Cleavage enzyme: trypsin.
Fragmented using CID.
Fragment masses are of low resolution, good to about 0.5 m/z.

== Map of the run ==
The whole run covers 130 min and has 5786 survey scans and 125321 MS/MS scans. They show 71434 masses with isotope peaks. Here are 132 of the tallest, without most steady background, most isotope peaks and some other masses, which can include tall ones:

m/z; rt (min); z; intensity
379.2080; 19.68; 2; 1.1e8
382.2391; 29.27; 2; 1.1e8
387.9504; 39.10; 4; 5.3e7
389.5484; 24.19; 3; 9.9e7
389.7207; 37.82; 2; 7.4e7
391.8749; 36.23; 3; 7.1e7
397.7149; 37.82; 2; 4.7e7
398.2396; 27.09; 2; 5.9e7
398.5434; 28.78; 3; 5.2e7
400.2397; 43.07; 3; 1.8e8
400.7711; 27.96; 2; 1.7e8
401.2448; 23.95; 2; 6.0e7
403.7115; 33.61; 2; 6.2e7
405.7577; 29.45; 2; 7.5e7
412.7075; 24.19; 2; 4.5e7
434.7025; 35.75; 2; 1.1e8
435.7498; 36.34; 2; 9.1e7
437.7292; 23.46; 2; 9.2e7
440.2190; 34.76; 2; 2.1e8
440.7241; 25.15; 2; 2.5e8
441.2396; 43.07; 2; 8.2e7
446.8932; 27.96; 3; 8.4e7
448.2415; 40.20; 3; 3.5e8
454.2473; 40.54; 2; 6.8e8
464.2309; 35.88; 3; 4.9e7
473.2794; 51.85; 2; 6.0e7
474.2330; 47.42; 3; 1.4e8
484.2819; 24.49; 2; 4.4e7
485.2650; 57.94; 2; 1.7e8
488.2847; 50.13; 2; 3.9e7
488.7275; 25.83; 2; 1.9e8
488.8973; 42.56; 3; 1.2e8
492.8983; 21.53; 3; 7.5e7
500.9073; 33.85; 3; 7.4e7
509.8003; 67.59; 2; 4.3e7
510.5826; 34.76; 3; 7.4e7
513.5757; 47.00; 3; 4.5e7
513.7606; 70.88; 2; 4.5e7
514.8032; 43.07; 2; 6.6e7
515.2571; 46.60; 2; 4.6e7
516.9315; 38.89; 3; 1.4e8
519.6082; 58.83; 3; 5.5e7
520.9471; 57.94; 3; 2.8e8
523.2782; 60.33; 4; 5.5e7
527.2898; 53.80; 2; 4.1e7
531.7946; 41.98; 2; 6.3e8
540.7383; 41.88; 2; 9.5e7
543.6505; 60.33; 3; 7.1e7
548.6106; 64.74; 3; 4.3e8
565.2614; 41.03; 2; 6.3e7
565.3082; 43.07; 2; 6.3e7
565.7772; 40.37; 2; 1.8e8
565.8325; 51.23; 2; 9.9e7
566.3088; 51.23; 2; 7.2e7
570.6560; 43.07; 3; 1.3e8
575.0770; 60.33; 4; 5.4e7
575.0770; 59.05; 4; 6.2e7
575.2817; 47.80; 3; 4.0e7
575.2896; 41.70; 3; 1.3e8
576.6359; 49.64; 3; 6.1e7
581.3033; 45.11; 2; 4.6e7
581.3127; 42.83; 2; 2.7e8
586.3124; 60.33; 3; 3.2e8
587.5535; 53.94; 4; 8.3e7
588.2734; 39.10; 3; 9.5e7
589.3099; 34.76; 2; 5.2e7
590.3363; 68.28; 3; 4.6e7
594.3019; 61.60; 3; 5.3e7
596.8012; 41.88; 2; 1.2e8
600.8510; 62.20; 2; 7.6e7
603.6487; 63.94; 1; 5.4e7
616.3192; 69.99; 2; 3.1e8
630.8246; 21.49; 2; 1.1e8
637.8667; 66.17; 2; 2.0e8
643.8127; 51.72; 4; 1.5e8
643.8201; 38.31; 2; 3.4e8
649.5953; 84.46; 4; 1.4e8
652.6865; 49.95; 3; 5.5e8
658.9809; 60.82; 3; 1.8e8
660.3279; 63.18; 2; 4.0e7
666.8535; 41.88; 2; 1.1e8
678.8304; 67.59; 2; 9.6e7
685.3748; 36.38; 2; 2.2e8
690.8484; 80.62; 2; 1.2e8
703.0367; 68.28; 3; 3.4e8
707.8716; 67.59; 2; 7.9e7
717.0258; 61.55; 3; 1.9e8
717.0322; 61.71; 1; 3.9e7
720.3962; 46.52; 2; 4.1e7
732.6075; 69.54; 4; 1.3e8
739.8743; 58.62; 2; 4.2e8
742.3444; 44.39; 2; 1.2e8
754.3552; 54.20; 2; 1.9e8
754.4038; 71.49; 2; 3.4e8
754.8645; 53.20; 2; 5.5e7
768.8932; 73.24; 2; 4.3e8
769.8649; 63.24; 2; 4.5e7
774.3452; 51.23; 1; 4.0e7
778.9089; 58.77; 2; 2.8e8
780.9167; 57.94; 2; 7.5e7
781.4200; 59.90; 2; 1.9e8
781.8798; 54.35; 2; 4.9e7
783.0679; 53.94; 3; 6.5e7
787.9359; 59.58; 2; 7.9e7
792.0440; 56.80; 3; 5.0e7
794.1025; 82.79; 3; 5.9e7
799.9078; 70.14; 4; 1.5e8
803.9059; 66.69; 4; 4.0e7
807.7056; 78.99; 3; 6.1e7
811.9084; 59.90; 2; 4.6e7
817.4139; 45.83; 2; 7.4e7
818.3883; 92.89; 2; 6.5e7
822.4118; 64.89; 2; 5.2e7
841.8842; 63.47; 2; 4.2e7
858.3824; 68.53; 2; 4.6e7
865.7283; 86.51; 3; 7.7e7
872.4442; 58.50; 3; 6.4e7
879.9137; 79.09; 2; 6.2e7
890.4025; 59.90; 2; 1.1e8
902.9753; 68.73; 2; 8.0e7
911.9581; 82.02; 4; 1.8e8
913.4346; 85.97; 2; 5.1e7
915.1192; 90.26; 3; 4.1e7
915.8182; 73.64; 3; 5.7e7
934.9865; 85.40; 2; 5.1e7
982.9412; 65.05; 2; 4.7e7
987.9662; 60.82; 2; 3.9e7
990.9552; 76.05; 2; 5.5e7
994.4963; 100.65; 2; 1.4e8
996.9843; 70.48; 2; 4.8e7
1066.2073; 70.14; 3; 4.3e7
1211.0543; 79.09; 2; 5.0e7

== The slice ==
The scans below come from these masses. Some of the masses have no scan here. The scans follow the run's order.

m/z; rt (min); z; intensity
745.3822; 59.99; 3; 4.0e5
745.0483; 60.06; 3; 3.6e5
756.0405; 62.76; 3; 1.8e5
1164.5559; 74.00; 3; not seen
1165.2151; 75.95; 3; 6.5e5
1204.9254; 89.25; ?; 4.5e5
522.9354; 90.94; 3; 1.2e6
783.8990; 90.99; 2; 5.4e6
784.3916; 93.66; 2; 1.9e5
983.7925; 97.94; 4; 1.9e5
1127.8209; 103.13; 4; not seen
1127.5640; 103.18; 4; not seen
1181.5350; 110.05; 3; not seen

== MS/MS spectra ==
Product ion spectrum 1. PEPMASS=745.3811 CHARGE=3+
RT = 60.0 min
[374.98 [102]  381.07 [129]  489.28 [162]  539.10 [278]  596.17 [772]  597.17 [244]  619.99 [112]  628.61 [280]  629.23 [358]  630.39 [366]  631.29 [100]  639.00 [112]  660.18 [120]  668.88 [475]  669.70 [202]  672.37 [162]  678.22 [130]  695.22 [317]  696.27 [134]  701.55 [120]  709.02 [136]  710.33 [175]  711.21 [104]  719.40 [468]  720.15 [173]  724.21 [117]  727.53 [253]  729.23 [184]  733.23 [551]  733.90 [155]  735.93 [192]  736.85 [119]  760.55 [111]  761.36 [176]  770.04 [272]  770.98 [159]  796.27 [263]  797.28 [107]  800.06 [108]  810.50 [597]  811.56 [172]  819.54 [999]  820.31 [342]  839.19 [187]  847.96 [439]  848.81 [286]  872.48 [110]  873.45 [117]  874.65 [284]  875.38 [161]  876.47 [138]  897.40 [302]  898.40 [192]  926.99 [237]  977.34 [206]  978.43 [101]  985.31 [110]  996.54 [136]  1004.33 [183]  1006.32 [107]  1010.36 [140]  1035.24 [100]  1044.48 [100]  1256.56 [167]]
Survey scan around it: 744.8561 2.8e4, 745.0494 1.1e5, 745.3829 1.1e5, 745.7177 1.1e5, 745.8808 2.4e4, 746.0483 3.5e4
Best candidate: FRPSFPASSPYVTTVGGTSFK via the M+1 peak
Probability: 90%
Annotated peaks: 381.07: y3; 489.28: b9++; 539.10: y5; 596.17: y6; 597.17: y6 iso1; 629.23: y12++; 668.88: b12++; 672.37: y13++; 678.22: y7-NH3; 695.22: y7; 696.27: y7 iso1; 710.33: b13-H2O++; 719.40: b13++; 770.04: b14++; 796.27: y8; 797.28: y8 iso1; 800.06: y16++; 810.50: b15-H2O++; 819.54: b15++; 847.96: b16++; 873.45: y17++; 897.40: y9; 898.40: y9 iso1; 926.99: b18++; 977.34: b9; 978.43: b9 iso1; 996.54: y10; 1256.56: y12

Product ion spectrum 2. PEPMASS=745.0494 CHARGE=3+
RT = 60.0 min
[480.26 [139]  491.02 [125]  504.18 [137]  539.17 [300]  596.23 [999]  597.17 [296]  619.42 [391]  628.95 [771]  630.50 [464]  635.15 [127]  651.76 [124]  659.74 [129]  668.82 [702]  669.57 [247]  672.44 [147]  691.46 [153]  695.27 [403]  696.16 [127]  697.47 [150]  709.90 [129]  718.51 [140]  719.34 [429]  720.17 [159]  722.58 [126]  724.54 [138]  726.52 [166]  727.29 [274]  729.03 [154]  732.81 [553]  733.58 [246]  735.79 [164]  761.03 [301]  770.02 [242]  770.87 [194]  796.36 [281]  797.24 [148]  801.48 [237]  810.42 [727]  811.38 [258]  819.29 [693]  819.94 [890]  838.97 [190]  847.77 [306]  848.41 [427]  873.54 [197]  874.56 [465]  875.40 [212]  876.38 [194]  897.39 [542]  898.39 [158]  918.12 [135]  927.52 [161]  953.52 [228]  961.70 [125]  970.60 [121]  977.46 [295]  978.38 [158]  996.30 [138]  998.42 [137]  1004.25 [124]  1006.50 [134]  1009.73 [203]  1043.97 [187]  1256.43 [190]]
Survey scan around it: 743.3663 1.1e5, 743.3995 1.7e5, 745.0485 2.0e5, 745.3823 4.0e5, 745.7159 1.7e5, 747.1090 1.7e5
Best candidate: FRPSFPASSPYVTTVGGTSFK
Probability: 99%
Annotated peaks: 539.17: y5; 596.23: y6; 597.17: y6 iso1; 619.42: b11++; 628.95: y12++; 659.74: b12-H2O++; 668.82: b12++; 672.44: y13++; 695.27: y7; 696.16: y7 iso1; 719.34: b13++; 761.03: b14-H2O++; 770.02: b14++; 796.36: y8; 797.24: y8 iso1; 810.42: b15-H2O++; 819.29: b15++; 838.97: b16-H2O++; 848.41: b16++; 873.54: y17++; 897.39: y9; 898.39: y9 iso1; 970.60: b19++; 977.46: b9; 978.38: b9 iso1; 1043.97: b20++ or y20++

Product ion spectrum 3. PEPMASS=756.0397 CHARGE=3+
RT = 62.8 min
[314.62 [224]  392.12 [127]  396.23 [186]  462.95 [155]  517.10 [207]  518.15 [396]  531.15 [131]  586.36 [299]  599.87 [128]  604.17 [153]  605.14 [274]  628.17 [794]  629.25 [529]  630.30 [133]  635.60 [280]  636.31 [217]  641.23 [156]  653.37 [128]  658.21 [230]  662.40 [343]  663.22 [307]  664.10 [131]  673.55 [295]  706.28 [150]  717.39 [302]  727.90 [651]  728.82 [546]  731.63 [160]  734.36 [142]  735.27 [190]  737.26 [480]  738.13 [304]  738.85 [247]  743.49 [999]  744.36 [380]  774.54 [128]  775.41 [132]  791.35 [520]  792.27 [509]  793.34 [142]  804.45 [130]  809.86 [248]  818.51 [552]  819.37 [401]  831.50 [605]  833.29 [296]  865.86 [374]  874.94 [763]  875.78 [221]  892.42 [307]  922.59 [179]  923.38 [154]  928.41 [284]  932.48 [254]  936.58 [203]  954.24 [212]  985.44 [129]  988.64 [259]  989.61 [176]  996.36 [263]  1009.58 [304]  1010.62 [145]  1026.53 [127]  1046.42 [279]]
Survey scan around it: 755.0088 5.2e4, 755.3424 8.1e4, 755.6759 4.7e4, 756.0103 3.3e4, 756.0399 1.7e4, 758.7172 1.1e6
Best candidate: RGTGGVDTAAVADVYDISN[Deamidated]IDR
Probability: 90%
Alternatives: RGTGGVDTAAVADVYDISNIDR[Deamidated], probability 5%
The peaks do not settle the modification site.
Annotated peaks for the first candidate: 518.15: y4; 586.36: b13++; 605.14: y5; 641.23: y11++; 717.39: b15++; 831.50: b17++; 833.29: y7; 874.94: b18++; 932.48: b19++; 985.44: b11; 996.36: y8; 1046.42: b21++ or y21-H2O++

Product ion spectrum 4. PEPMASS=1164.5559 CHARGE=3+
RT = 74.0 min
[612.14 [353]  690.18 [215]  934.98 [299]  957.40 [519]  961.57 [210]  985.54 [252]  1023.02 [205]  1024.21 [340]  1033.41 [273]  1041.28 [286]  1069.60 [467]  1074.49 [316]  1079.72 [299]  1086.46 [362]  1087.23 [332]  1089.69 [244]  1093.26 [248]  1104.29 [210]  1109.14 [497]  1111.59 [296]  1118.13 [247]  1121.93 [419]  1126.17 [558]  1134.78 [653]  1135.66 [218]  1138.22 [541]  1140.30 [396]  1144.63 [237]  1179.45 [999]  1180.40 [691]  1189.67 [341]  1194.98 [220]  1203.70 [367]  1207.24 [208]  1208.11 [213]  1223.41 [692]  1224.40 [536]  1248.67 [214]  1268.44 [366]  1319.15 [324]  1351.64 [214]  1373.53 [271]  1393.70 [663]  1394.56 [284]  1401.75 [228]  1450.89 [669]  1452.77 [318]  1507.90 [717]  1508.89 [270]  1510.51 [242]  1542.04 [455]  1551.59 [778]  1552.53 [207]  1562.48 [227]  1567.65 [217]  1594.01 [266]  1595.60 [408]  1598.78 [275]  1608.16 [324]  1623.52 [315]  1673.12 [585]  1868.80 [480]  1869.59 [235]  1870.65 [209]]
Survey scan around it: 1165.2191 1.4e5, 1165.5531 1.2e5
Best candidate: FRC[Carbamidomethyl]PETLFQPSFIGMESAGIHETTYNSIMK
Probability: 90%
Annotated peaks: 690.18: b5; 934.98: y17++ or y25+++; 957.40: y8; 1033.41: b8-H2O; 1086.46: y9; 1126.17: b20-H2O++; 1134.78: b20++; 1179.45: b9; 1180.40: b9 iso1; 1194.98: b21-NH3++ or b21-H2O++; 1203.70: b21++; 1223.41: y10; 1224.40: y10 iso1; 1268.44: b22++; 1351.64: y24++; 1393.70: y12; 1394.56: y12 iso1; 1401.75: y25++; 1450.89: b25++; 1507.90: b26++; 1510.51: b12; 1551.59: y14; 1552.53: y14 iso1; 1598.78: b28-H2O++; 1608.16: b28++; 1673.12: b29++ or y29++; 1868.80: y17

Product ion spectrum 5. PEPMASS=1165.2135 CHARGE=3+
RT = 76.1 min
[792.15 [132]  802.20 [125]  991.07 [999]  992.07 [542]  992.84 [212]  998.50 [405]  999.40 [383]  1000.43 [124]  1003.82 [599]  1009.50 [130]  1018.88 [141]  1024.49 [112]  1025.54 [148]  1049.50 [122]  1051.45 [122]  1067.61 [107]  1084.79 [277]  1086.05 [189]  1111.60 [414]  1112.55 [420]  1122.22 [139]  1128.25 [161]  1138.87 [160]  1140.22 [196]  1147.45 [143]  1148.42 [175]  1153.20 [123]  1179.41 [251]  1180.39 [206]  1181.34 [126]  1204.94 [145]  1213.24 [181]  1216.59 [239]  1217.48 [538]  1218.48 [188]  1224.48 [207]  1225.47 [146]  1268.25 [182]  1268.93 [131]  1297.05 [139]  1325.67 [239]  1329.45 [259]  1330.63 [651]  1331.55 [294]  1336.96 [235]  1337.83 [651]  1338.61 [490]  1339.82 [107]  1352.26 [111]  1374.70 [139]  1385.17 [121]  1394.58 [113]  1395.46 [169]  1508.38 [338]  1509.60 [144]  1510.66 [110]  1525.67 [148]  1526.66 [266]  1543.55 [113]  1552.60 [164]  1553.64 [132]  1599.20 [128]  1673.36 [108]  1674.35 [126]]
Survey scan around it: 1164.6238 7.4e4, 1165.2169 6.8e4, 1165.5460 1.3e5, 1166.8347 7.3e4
Best candidate: FRC[Carbamidomethyl]PETLFQPSFIGMESAGIHETTYN[Deamidated]SIMK via the M+1 peak
Probability: 80%
Alternatives: something unlisted, probability 20%
Annotated peaks: 1051.45: b8; 1179.41: b9; 1180.39: b9 iso1; 1224.48: y10; 1225.47: y10 iso1; 1268.25: b22++; 1337.83: y11; 1394.58: y12; 1508.38: b26++; 1552.60: y14; 1553.64: y14 iso1; 1673.36: y29++

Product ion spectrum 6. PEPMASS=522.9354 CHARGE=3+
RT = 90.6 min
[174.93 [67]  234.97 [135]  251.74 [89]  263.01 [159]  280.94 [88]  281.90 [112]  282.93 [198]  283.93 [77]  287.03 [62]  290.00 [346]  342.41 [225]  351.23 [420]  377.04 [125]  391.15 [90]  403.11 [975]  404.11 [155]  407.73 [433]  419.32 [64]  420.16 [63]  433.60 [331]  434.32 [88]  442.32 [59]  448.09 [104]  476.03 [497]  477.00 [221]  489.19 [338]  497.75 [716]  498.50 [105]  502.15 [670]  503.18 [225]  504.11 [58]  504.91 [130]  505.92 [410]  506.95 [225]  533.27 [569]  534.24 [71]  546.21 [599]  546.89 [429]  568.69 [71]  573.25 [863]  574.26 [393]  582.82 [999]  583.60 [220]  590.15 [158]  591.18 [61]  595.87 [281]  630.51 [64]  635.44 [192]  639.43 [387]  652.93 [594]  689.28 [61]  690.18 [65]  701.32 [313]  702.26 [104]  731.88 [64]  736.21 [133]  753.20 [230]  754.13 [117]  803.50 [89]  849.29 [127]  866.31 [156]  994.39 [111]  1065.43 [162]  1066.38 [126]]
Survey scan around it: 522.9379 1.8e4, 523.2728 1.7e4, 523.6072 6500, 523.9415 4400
Best candidate: DFNVGGYIQAVLDR
Probability: 99%
Annotated peaks: 174.93: y1; 234.97: a2; 251.74: y4++; 263.01: b2; 287.03: y5++; 290.00: y2; 351.23: y6++; 377.04: b3; 403.11: y3; 404.11: y3 iso1; 407.73: y7++; 433.60: b8++; 448.09: a4; 476.03: b4; 489.19: y8++; 497.75: b9++; 502.15: y4; 503.18: y4 iso1; 533.27: b10++; 546.21: y10++; 573.25: y5; 574.26: y5 iso1; 582.82: b11++; 590.15: b6; 591.18: b6 iso1; 595.87: y11++; 639.43: b12++; 652.93: y12++; 701.32: y6; 702.26: y6 iso1; 736.21: b7-NH3; 753.20: b7; 754.13: b7 iso1; 849.29: b8-NH3; 866.31: b8; 994.39: b9; 1065.43: b10; 1066.38: b10 iso1

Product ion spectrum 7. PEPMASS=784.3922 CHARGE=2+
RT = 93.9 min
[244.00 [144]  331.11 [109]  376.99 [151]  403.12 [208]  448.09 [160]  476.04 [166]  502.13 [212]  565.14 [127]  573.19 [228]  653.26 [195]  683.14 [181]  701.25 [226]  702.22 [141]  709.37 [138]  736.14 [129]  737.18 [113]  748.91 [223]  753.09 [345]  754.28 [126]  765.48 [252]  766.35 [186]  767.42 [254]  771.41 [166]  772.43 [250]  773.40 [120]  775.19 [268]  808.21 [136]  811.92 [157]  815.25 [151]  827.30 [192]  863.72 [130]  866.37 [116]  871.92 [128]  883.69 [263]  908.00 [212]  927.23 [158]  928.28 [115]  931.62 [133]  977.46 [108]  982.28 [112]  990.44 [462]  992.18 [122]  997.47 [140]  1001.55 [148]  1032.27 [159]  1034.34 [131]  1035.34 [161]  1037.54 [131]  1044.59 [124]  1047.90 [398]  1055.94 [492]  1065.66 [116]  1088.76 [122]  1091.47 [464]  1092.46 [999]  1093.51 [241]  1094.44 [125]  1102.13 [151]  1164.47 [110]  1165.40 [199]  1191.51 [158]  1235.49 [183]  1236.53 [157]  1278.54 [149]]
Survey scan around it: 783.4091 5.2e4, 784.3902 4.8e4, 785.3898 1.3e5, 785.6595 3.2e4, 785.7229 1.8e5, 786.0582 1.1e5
Against scan 6, the neutral mass is about 0.99 Da heavier. Shared peaks include scan 6's b3, b4, b7, b8, y3, y4, y5 and y12++.
Best candidate: DFNVGGYIQ[Deamidated]AVLDR
Probability: 95%
Annotated peaks: 376.99: b3; 403.12: y3; 448.09: a4; 476.04: b4; 502.13: y4; 573.19: y5; 653.26: y12++; 702.22: y6; 736.14: b7-NH3; 753.09: b7; 754.28: b7 iso1; 775.19: parent-H2O++; 815.25: y7; 866.37: b8; 1035.34: y9; 1092.46: y10; 1093.51: y10 iso1; 1165.40: b11; 1191.51: y11; 1278.54: b12

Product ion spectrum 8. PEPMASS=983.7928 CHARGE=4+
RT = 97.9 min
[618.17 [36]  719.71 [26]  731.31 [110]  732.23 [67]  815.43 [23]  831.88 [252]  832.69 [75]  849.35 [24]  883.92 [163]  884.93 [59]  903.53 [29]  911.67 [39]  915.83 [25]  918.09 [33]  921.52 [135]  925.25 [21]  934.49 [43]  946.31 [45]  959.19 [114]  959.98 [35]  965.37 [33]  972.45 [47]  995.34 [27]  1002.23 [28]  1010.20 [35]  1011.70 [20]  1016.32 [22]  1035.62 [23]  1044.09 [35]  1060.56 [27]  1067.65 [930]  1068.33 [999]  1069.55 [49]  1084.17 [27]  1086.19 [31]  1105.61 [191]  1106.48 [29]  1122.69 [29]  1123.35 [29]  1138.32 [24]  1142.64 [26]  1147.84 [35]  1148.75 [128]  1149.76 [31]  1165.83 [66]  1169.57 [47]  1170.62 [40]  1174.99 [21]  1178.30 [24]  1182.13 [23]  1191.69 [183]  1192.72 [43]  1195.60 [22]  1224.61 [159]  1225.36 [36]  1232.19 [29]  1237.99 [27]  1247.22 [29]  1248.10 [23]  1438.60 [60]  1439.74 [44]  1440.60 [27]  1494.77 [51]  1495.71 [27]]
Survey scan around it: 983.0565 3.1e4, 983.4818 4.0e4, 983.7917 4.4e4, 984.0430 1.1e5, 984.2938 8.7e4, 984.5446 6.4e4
Best candidate: LFVEEIPVEIIRPPQDILEAPGADVIFLAELNKDK via the M+1 peak
Probability: 80%
Alternatives: something unlisted, probability 20%
Annotated peaks: 618.17: b5; 731.31: b6; 732.23: b6 iso1; 831.88: y23+++; 883.92: y24+++; 921.52: y25+++; 959.19: y26+++; 1067.65: y29+++; 1086.19: y20++; 1105.61: y30+++; 1148.75: y31+++; 1169.57: b10; 1170.62: b10 iso1; 1224.61: y33+++; 1247.22: y23++

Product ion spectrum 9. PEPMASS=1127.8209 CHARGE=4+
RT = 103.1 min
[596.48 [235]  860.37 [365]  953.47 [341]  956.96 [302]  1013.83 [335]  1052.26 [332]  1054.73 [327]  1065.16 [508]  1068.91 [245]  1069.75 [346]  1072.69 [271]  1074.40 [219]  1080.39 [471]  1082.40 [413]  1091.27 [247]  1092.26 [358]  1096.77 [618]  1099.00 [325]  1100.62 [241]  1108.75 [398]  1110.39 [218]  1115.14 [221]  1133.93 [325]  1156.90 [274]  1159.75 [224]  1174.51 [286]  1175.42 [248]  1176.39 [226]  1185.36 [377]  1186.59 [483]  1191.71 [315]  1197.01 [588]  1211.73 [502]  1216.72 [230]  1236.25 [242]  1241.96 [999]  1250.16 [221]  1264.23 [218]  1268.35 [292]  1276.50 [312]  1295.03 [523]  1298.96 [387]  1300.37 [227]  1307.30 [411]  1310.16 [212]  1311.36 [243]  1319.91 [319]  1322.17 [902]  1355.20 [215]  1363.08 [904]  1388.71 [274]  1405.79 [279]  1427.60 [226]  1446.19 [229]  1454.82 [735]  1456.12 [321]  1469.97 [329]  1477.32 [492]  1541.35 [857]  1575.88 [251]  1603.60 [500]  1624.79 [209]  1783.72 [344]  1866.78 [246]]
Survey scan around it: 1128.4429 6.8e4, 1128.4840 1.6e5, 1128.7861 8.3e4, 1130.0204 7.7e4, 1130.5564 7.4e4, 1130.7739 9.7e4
Best candidate: RAAPFNNWLDGAIEDLQDVWLVHSVEETQSLLTAHEQFK via the M+1 peak
Probability: 65%
Alternatives: RAAPFNNWLDGAIEDLQDVWLVHSVEETQ[Deamidated]SLLTAHEQFK, probability 5%; something unlisted, probability 30%
A deamidated peptide is hard to tell from a heavier isotope of the unmodified one.
Annotated peaks for the first candidate: 860.37: y7; 1013.83: b18++; 1069.75: b28+++; 1099.00: y19++; 1156.90: b20++; 1185.36: b10; 1191.71: y20++; 1216.72: b32+++; 1298.96: y22++; 1319.91: b35+++; 1322.17: b23-H2O++ or y34+++; 1363.08: y23++; 1427.60: y37+++; 1541.35: y26++; 1603.60: b28++; 1624.79: y28-NH3++ or y28-H2O++; 1783.72: b16

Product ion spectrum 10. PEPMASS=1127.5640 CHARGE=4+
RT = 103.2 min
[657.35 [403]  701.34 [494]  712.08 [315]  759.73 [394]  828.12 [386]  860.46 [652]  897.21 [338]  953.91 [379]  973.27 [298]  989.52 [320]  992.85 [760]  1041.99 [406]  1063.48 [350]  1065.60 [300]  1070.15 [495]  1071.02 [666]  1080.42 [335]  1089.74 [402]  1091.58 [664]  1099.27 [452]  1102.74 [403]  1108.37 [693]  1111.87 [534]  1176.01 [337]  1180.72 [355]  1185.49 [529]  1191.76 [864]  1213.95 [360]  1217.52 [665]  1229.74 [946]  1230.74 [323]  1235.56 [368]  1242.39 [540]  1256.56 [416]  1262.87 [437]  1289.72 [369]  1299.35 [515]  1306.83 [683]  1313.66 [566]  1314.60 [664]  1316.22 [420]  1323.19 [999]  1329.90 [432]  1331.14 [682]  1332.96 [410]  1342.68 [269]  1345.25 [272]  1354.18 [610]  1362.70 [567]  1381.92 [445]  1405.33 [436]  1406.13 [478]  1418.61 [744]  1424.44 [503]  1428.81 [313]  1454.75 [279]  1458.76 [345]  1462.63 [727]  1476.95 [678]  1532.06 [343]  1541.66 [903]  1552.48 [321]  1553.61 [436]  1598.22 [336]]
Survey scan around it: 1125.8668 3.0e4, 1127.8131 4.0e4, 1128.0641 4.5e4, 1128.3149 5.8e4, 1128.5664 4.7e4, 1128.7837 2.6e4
Best candidate: RAAPFNNWLDGAIEDLQDVWLVHSVEETQSLLTAHEQFK
Probability: 99%
Annotated peaks: 657.35: b6; 860.46: y7; 973.27: y8; 1063.48: b19++; 1185.49: b10; 1191.76: y20++; 1262.87: b22++; 1313.66: b12; 1331.14: b23++; 1362.70: y23++; 1424.44: b25++; 1454.75: b38+++; 1476.95: y25++; 1541.66: y26++; 1553.61: b27++; 1598.22: y27++

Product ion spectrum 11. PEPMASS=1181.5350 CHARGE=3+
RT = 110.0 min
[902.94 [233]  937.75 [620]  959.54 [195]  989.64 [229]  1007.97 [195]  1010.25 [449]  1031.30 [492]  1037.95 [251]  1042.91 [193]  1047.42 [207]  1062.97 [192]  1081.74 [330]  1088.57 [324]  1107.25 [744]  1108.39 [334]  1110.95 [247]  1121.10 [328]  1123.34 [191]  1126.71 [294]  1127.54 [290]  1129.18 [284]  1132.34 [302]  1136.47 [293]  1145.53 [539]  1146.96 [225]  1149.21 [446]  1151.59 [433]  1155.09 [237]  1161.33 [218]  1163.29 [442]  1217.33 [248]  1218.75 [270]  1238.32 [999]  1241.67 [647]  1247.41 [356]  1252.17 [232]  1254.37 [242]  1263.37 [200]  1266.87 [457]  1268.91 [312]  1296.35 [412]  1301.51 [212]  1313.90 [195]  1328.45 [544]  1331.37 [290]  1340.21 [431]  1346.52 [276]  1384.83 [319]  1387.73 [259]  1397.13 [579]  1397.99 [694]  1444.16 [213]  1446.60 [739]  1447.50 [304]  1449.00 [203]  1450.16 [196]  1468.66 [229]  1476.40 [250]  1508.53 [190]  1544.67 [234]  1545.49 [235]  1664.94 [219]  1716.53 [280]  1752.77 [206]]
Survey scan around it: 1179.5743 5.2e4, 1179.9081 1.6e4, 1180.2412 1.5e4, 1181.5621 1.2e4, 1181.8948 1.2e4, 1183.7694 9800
Best candidate: VSVC[Carbamidomethyl]AETFNPDEEEEDNDPRVVHPKTDEQR via the M+1 peak
Probability: 40%
Alternatives: C[Carbamidomethyl]LPFFNDRPWRRATAESASEC[Carbamidomethyl]LPC[Carbamidomethyl]DC[Carbamidomethyl]NGR, probability 10%; something unlisted, probability 50%
The fragments do not clearly separate these candidates.
Annotated peaks for the first candidate: 1123.34: b29+++; 1217.33: b21++; 1266.87: b22++; 1397.99: y23++; 1449.00: y24++

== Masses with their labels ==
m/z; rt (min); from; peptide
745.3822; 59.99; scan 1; FRPSFPASSPYVTTVGGTSFK via the M+1 peak
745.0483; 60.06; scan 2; FRPSFPASSPYVTTVGGTSFK
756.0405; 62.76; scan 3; RGTGGVDTAAVADVYDISN[Deamidated]IDR (site uncertain)
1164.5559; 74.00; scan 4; FRC[Carbamidomethyl]PETLFQPSFIGMESAGIHETTYNSIMK
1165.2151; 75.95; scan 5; FRC[Carbamidomethyl]PETLFQPSFIGMESAGIHETTYN[Deamidated]SIMK via the M+1 peak (uncertain)
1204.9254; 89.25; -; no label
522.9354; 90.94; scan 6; DFNVGGYIQAVLDR
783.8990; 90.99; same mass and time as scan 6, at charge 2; DFNVGGYIQAVLDR
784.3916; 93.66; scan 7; DFNVGGYIQ[Deamidated]AVLDR
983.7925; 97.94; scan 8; LFVEEIPVEIIRPPQDILEAPGADVIFLAELNKDK via the M+1 peak (uncertain)
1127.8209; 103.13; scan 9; RAAPFNNWLDGAIEDLQDVWLVHSVEETQSLLTAHEQFK via the M+1 peak (uncertain)
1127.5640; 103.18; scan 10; RAAPFNNWLDGAIEDLQDVWLVHSVEETQSLLTAHEQFK
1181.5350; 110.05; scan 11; VSVC[Carbamidomethyl]AETFNPDEEEEDNDPRVVHPKTDEQR via the M+1 peak (only a guess)